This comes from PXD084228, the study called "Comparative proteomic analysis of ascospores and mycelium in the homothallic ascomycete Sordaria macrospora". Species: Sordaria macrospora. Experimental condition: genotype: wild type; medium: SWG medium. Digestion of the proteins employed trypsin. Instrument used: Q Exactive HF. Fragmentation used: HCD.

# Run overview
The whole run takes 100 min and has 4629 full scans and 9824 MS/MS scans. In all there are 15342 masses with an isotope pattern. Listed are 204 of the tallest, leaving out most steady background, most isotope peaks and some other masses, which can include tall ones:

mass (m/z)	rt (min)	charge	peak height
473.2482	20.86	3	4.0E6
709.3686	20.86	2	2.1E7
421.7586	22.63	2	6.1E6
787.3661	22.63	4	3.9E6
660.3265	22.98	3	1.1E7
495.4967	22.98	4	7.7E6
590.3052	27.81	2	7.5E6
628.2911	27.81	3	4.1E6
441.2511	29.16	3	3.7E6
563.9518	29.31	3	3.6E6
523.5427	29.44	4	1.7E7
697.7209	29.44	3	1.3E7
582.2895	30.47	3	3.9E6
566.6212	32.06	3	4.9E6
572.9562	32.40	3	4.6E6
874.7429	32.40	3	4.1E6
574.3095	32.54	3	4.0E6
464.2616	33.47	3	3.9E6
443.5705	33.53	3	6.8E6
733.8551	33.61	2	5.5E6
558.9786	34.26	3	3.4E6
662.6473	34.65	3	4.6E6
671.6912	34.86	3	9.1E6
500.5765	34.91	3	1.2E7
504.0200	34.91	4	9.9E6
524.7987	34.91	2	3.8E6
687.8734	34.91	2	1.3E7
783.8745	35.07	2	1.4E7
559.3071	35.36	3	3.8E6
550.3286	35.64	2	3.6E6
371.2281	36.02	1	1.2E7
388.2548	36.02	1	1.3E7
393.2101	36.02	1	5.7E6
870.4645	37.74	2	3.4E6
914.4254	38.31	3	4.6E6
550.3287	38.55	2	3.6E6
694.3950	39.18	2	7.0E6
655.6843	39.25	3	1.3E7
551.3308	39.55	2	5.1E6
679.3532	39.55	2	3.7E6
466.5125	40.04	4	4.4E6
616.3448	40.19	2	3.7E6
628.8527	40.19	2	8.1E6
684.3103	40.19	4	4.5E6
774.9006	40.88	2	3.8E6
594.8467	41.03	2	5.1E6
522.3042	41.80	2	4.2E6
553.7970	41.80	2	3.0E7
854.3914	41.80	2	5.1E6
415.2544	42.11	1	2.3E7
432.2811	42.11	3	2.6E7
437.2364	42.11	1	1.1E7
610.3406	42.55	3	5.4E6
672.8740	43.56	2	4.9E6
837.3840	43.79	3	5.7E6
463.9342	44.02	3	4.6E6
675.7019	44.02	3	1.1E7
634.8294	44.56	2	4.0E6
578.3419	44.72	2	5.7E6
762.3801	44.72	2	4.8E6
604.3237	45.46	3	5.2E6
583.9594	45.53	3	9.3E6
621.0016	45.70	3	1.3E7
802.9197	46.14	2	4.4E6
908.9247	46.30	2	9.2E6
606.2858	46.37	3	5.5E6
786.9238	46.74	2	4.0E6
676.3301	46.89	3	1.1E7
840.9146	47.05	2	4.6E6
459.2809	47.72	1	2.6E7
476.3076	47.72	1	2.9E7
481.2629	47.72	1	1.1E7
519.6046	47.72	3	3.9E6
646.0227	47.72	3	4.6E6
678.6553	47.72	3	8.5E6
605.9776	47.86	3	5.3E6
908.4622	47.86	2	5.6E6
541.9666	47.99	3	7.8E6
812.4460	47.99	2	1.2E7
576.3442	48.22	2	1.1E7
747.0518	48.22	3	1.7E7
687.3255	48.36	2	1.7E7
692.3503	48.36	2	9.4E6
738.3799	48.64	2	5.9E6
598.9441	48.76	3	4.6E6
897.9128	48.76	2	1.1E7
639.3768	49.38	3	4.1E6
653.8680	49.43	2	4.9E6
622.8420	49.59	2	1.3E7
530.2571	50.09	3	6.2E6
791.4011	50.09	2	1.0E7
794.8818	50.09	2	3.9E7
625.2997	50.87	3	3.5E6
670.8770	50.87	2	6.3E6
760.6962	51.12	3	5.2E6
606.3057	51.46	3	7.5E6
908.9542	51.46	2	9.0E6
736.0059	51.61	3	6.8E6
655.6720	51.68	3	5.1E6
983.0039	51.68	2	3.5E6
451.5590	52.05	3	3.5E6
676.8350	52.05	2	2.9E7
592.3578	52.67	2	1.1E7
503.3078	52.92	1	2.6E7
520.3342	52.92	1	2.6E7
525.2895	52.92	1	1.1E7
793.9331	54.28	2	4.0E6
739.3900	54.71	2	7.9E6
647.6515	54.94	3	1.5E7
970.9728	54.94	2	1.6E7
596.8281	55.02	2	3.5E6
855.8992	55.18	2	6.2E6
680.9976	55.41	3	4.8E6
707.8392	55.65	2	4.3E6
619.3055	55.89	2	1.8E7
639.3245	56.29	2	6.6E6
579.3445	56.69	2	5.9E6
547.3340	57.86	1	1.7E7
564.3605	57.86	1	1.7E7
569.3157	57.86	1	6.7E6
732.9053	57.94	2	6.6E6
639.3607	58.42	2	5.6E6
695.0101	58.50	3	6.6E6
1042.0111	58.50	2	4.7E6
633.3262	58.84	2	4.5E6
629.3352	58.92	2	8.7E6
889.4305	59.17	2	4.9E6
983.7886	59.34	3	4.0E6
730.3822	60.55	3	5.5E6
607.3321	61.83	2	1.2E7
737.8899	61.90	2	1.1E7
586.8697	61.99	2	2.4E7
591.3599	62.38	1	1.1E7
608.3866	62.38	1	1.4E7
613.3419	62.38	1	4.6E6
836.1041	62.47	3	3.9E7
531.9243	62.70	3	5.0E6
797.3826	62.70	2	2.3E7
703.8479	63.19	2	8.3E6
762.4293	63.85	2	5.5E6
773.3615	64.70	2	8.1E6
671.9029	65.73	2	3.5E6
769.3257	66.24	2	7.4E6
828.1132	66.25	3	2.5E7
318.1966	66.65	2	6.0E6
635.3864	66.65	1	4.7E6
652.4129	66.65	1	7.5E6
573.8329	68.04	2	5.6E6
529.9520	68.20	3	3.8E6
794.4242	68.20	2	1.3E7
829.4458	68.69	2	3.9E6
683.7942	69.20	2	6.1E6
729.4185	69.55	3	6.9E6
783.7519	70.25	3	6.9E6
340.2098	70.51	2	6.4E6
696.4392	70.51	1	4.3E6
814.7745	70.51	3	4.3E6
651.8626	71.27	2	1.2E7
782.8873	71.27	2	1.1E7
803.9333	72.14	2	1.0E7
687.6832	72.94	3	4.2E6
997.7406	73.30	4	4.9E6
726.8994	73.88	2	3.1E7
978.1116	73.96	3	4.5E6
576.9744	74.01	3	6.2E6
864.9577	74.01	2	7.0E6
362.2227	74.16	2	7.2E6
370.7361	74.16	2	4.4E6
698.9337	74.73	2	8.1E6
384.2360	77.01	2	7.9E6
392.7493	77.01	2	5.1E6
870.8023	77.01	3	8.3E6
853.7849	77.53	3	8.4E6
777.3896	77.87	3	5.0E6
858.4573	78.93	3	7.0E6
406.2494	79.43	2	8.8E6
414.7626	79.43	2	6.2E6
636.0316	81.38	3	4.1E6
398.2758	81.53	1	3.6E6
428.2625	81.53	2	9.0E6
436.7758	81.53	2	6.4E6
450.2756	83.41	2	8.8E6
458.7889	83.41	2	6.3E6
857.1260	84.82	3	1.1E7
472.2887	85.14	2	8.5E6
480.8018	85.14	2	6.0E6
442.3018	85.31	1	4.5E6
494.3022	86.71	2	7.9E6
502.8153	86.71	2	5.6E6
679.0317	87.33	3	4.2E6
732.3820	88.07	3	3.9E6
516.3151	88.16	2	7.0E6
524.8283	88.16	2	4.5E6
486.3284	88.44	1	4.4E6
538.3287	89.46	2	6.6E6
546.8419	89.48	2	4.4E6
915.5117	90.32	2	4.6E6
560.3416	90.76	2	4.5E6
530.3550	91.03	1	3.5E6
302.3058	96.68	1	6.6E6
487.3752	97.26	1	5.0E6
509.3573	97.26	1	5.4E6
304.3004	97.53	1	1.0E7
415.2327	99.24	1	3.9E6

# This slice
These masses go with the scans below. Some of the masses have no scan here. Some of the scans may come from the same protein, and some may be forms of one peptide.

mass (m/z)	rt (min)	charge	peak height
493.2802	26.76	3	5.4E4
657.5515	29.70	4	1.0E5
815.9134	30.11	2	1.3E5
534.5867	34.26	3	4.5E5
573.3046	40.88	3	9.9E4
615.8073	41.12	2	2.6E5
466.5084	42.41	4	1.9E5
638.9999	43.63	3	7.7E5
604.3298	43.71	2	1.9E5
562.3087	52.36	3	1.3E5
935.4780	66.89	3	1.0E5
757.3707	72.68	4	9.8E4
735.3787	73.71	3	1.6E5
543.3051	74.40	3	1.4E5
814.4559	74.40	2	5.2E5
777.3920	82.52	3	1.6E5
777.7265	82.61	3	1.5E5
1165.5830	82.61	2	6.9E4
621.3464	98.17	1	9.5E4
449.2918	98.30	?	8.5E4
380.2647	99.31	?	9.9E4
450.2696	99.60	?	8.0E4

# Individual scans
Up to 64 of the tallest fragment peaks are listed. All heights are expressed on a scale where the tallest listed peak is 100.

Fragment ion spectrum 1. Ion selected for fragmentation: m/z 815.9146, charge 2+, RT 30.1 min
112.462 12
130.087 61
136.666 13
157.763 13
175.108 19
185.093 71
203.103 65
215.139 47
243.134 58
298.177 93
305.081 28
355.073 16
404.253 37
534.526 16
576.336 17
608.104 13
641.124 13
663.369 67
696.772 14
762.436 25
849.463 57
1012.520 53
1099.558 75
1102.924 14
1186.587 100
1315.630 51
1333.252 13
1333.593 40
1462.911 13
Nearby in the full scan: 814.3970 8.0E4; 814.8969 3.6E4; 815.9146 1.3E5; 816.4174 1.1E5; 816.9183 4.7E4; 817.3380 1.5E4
What it could be:
- TTLESSYSVSTASGIK, probability 99%
Protein: Presequence protease, mitochondrial (SMACR_03974, A0A8S9A2H5)
Fragment annotation:
130.09,y1-NH3
175.11,a2
185.09,b2-H2O
203.10,b2
215.14,internal TL
243.13,internal LE
298.18,b3-H2O
404.25,y4
576.34,y6
663.37,y7
762.44,y8
849.46,y9
1012.52,y10
1099.56,y11
1186.59,y12
1315.63,y13

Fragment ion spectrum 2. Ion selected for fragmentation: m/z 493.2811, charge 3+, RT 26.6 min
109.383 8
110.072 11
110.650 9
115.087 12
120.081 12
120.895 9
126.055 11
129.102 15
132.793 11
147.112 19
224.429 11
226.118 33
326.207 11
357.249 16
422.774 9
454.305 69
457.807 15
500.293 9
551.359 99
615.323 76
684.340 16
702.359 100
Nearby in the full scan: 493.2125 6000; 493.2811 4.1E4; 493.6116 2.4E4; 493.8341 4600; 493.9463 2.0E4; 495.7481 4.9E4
What it could be:
- RPFVDSPQPPPLK, probability 90%
Protein: Presequence protease, mitochondrial (SMACR_03974, A0A8S9A2H5)
Fragment annotation:
120.08,immonium F
129.10,y1-H2O
147.11,y1
226.12,internal PQ
357.25,y3
454.31,y4
500.29,b4
551.36,y5
615.32,b5
684.34,b6-H2O
702.36,b6

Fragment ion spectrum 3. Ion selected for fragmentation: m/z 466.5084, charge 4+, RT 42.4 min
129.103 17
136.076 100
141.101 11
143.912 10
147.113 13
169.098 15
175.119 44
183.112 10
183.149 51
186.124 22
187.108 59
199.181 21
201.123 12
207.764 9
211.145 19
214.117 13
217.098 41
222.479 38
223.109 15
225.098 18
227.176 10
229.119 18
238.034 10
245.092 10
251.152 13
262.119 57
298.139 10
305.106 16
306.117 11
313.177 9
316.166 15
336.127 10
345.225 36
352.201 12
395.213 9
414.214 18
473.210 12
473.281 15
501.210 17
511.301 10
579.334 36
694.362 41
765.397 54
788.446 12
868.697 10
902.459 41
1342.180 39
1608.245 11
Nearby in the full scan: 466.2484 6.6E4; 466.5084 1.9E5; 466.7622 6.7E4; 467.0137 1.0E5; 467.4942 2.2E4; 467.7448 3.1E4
What it could be: unknown

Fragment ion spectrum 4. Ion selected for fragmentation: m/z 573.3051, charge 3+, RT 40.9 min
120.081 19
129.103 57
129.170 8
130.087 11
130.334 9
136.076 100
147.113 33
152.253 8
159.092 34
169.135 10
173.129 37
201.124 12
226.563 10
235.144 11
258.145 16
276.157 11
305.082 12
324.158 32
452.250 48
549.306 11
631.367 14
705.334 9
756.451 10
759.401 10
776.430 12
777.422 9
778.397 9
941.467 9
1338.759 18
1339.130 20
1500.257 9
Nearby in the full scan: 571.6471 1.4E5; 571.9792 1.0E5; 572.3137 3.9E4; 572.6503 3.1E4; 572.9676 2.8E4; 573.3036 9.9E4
What it could be:
- KPPEPLNYM(+15.99)ELLEK at M+1, probability 99%
Protein: Ubiquitin-activating enzyme E1-like (SMACR_07257, A0A8S8ZMW9)
Fragment annotation:
129.10,y1-H2O
130.09,y1-NH3
136.08,immonium Y
147.11,y1
258.15,y2-H2O
276.16,y2
324.16,internal PPE
452.25,b4
549.31,b5
631.37,y5
759.40,b7-NH3
776.43,b7
778.40,y6
941.47,y7

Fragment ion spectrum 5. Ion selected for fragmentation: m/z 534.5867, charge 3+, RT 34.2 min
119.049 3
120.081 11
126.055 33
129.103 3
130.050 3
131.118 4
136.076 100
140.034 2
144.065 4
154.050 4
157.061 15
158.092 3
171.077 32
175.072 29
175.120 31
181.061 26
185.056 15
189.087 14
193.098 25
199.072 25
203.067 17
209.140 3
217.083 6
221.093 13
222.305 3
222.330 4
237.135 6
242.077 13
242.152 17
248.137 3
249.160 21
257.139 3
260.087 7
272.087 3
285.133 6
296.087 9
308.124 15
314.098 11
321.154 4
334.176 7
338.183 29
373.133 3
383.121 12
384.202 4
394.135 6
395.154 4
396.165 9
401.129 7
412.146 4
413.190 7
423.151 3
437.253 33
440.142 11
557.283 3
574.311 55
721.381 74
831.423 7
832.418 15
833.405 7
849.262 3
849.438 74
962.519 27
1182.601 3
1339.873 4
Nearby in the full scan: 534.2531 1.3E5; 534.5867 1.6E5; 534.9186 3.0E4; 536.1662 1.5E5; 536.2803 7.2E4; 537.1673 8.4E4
What it could be:
- ESDSGYIQFHVYR at M+1, probability 99%
Protein: Presequence protease, mitochondrial (SMACR_03974, A0A8S9A2H5)
Fragment annotation:
120.08,immonium F
136.08,immonium Y
158.09,y1-NH3
175.07,internal SD-CO
175.12,y1
185.06,internal SD-H2O
189.09,a2
193.10,internal GY-CO
199.07,b2-H2O
203.07,internal SD
209.14,internal HV-CO
217.08,b2
221.09,internal GY
237.14,internal HV
242.08,internal DSG-H2O
242.15,internal IQ
257.14,internal FH-CO
260.09,internal DSG
285.13,internal FH
308.12,internal SGY
314.10,b3-H2O
321.15,y2-NH3
334.18,internal GYI
338.18,y2
384.20,internal FHV
401.13,b4-H2O
423.15,internal DSGY
437.25,y3
557.28,y4-NH3
574.31,y4
721.38,y5
832.42,y6-NH3
849.44,y6
962.52,y7
1182.60,y9

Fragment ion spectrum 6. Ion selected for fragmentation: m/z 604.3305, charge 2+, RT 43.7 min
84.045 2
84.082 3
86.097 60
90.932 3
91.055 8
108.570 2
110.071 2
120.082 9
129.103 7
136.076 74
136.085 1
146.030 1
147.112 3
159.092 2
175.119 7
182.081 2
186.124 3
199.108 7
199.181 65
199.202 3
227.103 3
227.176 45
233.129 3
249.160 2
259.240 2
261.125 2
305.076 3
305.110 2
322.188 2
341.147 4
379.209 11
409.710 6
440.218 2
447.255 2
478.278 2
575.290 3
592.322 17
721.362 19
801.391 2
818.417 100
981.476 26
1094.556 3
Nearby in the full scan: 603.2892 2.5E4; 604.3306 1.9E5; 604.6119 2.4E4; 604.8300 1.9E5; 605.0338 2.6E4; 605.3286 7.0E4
What it could be:
- LLYPENVGFR, probability 99%
Protein: Presequence protease, mitochondrial (SMACR_03974, A0A8S9A2H5)
Fragment annotation:
84.05,immonium E-H2O
86.10,immonium L/I
120.08,immonium F
136.08,immonium Y
175.12,y1
199.11,internal PE-CO
199.18,a2
227.10,internal PE
227.18,b2
233.13,internal YP-CO
261.13,internal YP
322.19,y2
341.15,internal PEN
379.21,y3
409.71,y7++
440.22,internal PENV
478.28,y4
575.29,y5-NH3
592.32,y5
721.36,y6
801.39,y7-NH3
818.42,y7
981.48,y8
1094.56,y9

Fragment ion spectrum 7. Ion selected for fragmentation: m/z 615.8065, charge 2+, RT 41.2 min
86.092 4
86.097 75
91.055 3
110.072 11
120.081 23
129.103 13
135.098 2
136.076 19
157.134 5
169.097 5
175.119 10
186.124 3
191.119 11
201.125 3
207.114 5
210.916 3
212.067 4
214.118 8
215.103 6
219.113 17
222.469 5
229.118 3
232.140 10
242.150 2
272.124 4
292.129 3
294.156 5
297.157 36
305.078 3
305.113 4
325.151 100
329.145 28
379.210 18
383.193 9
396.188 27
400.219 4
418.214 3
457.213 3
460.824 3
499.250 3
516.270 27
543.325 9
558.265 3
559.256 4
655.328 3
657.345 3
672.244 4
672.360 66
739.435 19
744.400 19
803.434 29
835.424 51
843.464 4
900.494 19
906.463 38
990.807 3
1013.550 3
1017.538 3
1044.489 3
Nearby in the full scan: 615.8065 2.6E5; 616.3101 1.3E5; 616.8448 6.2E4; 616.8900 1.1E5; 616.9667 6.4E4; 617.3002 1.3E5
What it could be:
- GN(-17.03)GLAYGVHFGR, probability 70%
Protein: Presequence protease, mitochondrial (SMACR_03974, A0A8S9A2H5), if the peptide is right
Fragment annotation:
86.10,immonium L/I
110.07,immonium H
120.08,immonium F
136.08,immonium Y
175.12,y1
212.07,b3
232.14,y2
242.15,internal GLA
292.13,internal AYG
294.16,internal GVH
297.16,a4
325.15,b4
379.21,y3
396.19,b5
418.21,y7++
516.27,y4
559.26,b6
655.33,y6-NH3
672.36,y6
835.42,y7
906.46,y8

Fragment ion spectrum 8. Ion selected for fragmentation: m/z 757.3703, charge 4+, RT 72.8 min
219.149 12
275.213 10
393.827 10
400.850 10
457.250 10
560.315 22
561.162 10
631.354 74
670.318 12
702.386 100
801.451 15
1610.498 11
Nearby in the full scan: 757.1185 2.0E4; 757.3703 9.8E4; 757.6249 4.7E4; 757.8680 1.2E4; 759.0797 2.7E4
What it could be:
- NAGQDAIITFDKDDEDTLDFVAASANIR at M+1, probability 60%
Protein: Ubiquitin-activating enzyme E1-like (SMACR_07257, A0A8S8ZMW9), if the peptide is right
Fragment annotation:
560.32,y5
631.35,y6
670.32,b7
702.39,y7
801.45,y8

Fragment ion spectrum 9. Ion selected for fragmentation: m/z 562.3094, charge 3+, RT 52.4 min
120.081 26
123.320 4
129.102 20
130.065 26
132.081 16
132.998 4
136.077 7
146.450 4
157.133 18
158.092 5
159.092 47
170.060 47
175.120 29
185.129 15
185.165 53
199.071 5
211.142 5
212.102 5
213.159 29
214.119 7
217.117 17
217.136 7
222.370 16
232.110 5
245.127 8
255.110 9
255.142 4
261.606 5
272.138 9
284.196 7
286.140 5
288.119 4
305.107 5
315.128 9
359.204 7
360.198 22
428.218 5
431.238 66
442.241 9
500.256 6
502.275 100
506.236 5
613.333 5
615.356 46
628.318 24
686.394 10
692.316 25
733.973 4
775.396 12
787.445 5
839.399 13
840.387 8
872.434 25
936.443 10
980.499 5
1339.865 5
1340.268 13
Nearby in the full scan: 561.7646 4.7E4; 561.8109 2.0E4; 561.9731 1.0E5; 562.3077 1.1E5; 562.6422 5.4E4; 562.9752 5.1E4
What it could be:
- LVALNEAADTALAAANR at M+1, probability 98%
Protein: Mediator of RNA polymerase II transcription subunit 17 (MED17, A0A8S8ZSG4)
Fragment annotation:
157.13,internal AL-CO
158.09,y1-NH3
175.12,y1
185.13,internal AL
185.17,a2
213.16,b2
214.12,internal AAA
272.14,y2-NH3
284.20,b3
288.12,internal ADT
315.13,internal NEA
360.20,y3
431.24,y4
502.28,y5
615.36,y6
686.39,y7
787.45,y8
980.50,b10-H2O

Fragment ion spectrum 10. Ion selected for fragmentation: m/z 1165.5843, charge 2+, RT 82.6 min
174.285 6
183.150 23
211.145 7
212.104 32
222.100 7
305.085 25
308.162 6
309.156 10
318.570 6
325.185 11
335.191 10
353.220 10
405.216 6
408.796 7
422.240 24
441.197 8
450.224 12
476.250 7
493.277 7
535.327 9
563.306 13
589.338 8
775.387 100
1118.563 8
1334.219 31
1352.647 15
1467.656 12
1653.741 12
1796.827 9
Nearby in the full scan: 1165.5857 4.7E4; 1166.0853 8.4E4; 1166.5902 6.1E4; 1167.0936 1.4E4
What it could be:
- LPNPIAAWDSFTEIPDLDTSK, probability 99%
Protein: Presequence protease, mitochondrial (SMACR_03974, A0A8S9A2H5)
Fragment annotation:
183.15,a2
211.15,b2
212.10,internal PN
308.16,b3-NH3
309.16,internal PNP
325.19,b3
335.19,y3
353.22,internal PIAA
405.22,b4-NH3
422.24,b4
441.20,internal PDLD
450.22,y4
493.28,internal PNPIA
535.33,b5
563.31,y5
589.34,b6-NH3
775.39,y7
1118.56,y10
1352.65,y12
1467.66,y13
1653.74,y14

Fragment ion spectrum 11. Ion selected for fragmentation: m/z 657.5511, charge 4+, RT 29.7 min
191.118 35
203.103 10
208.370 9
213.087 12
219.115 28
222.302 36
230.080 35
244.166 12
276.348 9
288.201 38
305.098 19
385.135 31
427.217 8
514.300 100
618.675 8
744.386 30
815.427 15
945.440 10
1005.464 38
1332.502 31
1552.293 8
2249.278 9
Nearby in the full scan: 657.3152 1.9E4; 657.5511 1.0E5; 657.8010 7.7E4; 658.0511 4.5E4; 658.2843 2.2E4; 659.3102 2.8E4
What it could be:
- FAFVSSHTHNDNPGDDAATEPELR, probability 60%
Protein: Mediator of RNA polymerase II transcription subunit 17 (MED17, A0A8S8ZSG4), if the peptide is right
Fragment annotation:
191.12,a2
219.12,b2
288.20,y2
385.14,internal PGDD
514.30,y4
744.39,y6
815.43,y7

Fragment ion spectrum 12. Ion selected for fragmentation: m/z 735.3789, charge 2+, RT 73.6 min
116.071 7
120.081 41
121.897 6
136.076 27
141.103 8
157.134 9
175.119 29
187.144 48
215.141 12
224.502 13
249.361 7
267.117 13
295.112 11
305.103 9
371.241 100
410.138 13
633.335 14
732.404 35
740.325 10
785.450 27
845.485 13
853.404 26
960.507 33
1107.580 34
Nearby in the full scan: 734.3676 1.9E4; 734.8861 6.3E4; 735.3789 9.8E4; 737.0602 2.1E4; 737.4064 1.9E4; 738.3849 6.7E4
What it could be:
- TLM(+15.99)FDIVFDPVR at M+1, probability 99%
Protein: Presequence protease, mitochondrial (SMACR_03974, A0A8S9A2H5)
Fragment annotation:
120.08,immonium F
175.12,y1
187.14,a2
215.14,b2
267.12,internal M(+15.99)F-CO
295.11,internal M(+15.99)F
371.24,y3
410.14,internal M(+15.99)FD
633.34,y5
732.40,y6
845.49,y7
960.51,y8
1107.58,y9

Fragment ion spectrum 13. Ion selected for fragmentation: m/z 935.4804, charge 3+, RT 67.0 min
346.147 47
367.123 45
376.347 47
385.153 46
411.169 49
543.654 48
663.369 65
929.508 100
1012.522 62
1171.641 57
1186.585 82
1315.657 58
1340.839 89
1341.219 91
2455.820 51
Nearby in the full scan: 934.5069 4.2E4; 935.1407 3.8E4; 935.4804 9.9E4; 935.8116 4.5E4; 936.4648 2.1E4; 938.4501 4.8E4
What it could be:
- APGSFGSVIIPM(+15.99)TTLESSYSVSTASGIK at M+1, probability 60%
Protein: Presequence protease, mitochondrial (SMACR_03974, A0A8S9A2H5), if the peptide is right
Fragment annotation:
663.37,y7
929.51,b10
1012.52,y10
1186.59,y12
1315.66,y13

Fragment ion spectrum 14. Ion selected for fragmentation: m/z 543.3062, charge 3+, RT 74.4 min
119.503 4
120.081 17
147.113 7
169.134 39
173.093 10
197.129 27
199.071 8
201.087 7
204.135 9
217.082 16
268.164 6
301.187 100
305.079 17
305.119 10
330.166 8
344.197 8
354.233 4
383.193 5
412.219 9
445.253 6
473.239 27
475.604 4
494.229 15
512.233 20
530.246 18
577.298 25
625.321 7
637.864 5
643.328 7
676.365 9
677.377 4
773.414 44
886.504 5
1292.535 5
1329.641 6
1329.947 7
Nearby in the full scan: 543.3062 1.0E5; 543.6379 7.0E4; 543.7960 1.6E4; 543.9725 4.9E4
What it could be:
- EALSEIVLPVFEPGK, probability 99%
Protein: Presequence protease, mitochondrial (SMACR_03974, A0A8S9A2H5)
Fragment annotation:
120.08,immonium F
147.11,y1
169.13,internal PV-CO
173.09,a2
197.13,internal PV
199.07,internal SE-H2O
201.09,b2
204.14,y2
217.08,internal SE
301.19,y3
330.17,internal LSE
344.20,internal PVF
383.19,b4-H2O
412.22,y4-H2O
473.24,internal PVFE
512.23,b5-H2O
530.25,b5
577.30,y5
625.32,b6-H2O
643.33,b6
676.37,y6
773.41,y7
886.50,y8

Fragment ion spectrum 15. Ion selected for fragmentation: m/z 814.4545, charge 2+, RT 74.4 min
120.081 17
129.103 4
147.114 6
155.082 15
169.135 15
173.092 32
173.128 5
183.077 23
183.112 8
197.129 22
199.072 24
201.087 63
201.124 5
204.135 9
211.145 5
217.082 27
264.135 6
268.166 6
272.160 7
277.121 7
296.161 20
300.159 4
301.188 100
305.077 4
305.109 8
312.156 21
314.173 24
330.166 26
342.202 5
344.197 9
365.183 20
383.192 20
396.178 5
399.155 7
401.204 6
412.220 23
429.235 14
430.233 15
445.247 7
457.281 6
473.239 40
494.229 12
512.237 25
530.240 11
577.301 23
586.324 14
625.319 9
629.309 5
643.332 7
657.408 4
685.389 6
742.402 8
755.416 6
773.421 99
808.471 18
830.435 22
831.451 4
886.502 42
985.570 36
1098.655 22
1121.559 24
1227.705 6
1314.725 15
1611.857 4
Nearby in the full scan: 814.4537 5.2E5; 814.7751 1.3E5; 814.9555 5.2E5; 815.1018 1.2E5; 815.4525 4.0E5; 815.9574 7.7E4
The same neutral mass as scan 14, at another charge and at about the same time. The peaks in common include that scan's b5, b6, y1, y2, y3, y5, y7 and y8.
What it could be:
- EALSEIVLPVFEPGK, probability 99%
Protein: Presequence protease, mitochondrial (SMACR_03974, A0A8S9A2H5)
Fragment annotation:
120.08,immonium F
129.10,y1-H2O
147.11,y1
155.08,internal PG
169.14,internal PV-CO
173.09,a2
173.13,internal LS-CO
183.08,b2-H2O
183.11,internal LS-H2O
197.13,internal PV
199.07,internal SE-H2O
201.09,b2
201.12,internal LS
204.14,y2
211.15,internal LP
217.08,internal SE
272.16,internal ALS
277.12,internal FE
296.16,b3-H2O
301.19,y3
312.16,internal LSE-H2O
314.17,b3
330.17,internal LSE
342.20,internal EIV
344.20,internal PVF
383.19,b4-H2O
401.20,b4
412.22,y4-H2O
429.24,internal SEIV
430.23,y4
457.28,internal LPVF
473.24,internal PVFE
512.24,b5-H2O
530.24,b5
577.30,y5
625.32,b6-H2O
643.33,b6
742.40,b7
755.42,y7-H2O
773.42,y7
886.50,y8
985.57,y9
1098.66,y10
1227.71,y11
1314.73,y12

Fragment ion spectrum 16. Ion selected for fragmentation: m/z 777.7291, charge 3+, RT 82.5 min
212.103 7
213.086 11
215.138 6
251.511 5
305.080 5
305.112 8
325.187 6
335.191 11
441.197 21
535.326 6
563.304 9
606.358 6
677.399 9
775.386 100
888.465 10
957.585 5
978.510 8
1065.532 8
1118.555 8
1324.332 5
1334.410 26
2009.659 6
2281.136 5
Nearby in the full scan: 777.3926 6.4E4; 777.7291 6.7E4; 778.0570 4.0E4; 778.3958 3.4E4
What it could be:
- LPNPIAAWDSFTEIPDLDTSK at M+1, probability 99%
Protein: Presequence protease, mitochondrial (SMACR_03974, A0A8S9A2H5)
Fragment annotation:
212.10,internal PN
213.09,internal PD
325.19,b3
335.19,y3
441.20,internal PDLD
535.33,b5
563.30,y5
606.36,b6
677.40,b7
775.39,y7
888.47,y8
978.51,b9
1065.53,b10
1118.56,y10

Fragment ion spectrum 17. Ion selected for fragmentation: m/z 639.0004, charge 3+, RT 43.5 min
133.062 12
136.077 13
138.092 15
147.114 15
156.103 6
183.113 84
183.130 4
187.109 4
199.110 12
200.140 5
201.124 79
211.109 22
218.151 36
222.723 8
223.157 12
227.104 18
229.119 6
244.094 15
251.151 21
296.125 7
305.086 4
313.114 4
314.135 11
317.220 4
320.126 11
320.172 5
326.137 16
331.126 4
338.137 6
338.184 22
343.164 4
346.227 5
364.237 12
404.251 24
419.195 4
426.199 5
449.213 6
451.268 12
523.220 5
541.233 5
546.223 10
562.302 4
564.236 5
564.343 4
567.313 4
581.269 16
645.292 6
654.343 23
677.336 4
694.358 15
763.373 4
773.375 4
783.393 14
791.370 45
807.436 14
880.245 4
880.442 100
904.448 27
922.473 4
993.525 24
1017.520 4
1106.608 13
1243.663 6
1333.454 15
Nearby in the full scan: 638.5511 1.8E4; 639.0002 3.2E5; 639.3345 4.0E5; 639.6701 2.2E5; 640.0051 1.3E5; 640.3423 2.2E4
What it could be:
- EVDQSIHLLPESYSVAK, probability 99%
Protein: Presequence protease, mitochondrial (SMACR_03974, A0A8S9A2H5)
Fragment annotation:
136.08,immonium Y
147.11,y1
187.11,internal SV
199.11,internal PE-CO
200.14,y2-H2O
201.12,a2
211.11,b2-H2O
218.15,y2
223.16,internal IH-CO
227.10,internal PE
229.12,b2
244.09,internal DQ
251.15,internal IH
296.13,internal PES-H2O
313.11,internal DQS-H2O
314.14,internal PES
317.22,y3
320.13,internal SYS-H2O
320.17,internal SIH-H2O
326.14,b3-H2O
331.13,internal DQS
338.14,internal SYS
338.18,internal SIH
343.16,internal VDQ
364.24,internal IHL
404.25,y4
451.27,internal SIHL
541.23,b5-H2O
567.31,y5
654.34,y6
783.39,y7
791.37,b7-H2O
880.44,y8
904.45,b8-H2O
922.47,b8
993.53,y9
1017.52,b9-H2O
1106.61,y10
1243.66,y11

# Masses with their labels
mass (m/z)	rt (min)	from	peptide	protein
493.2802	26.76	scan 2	RPFVDSPQPPPLK	Presequence protease, mitochondrial (A0A8S9A2H5)
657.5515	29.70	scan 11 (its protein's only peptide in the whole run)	FAFVSSHTHNDNPGDDAATEPELR (uncertain)	MED17, if the peptide is right (rests on one peptide)
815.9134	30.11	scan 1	TTLESSYSVSTASGIK	Presequence protease, mitochondrial (A0A8S9A2H5)
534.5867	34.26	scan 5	ESDSGYIQFHVYR at M+1	Presequence protease, mitochondrial (A0A8S9A2H5)
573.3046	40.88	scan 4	KPPEPLNYM(+15.99)ELLEK at M+1	Ubiquitin-activating enzyme E1-like (A0A8S8ZMW9)
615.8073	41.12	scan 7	GN(-17.03)GLAYGVHFGR (uncertain)	Presequence protease, mitochondrial (A0A8S9A2H5), if the peptide is right
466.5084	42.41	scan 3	no label	-
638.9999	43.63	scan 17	EVDQSIHLLPESYSVAK	Presequence protease, mitochondrial (A0A8S9A2H5)
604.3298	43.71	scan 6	LLYPENVGFR	Presequence protease, mitochondrial (A0A8S9A2H5)
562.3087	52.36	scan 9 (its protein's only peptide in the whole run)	LVALNEAADTALAAANR at M+1	MED17 (rests on one peptide)
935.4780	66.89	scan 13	APGSFGSVIIPM(+15.99)TTLESSYSVSTASGIK at M+1 (uncertain)	Presequence protease, mitochondrial (A0A8S9A2H5), if the peptide is right
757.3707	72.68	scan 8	NAGQDAIITFDKDDEDTLDFVAASANIR at M+1 (uncertain)	Ubiquitin-activating enzyme E1-like (A0A8S8ZMW9), if the peptide is right
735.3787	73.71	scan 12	TLM(+15.99)FDIVFDPVR at M+1	Presequence protease, mitochondrial (A0A8S9A2H5)
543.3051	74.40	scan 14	EALSEIVLPVFEPGK	Presequence protease, mitochondrial (A0A8S9A2H5)
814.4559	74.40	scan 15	EALSEIVLPVFEPGK	Presequence protease, mitochondrial (A0A8S9A2H5)
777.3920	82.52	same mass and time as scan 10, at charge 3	LPNPIAAWDSFTEIPDLDTSK	Presequence protease, mitochondrial (A0A8S9A2H5)
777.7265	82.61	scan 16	LPNPIAAWDSFTEIPDLDTSK at M+1	Presequence protease, mitochondrial (A0A8S9A2H5)
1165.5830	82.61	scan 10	LPNPIAAWDSFTEIPDLDTSK	Presequence protease, mitochondrial (A0A8S9A2H5)
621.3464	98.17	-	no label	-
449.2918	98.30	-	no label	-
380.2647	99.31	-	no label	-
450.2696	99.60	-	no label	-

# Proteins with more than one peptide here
- Scans 1, 2, 5, 6, 10, 12, 14, 15, 16 and 17: 8 peptides of Presequence protease, mitochondrial (SMACR_03974, A0A8S9A2H5). These scans cover residues 173-182, 250-262, 655-666, 691-707, 758-778, 808-823, 865-877 and 963-977 of its 1065 residues. Scans 7 and 13 may belong here too.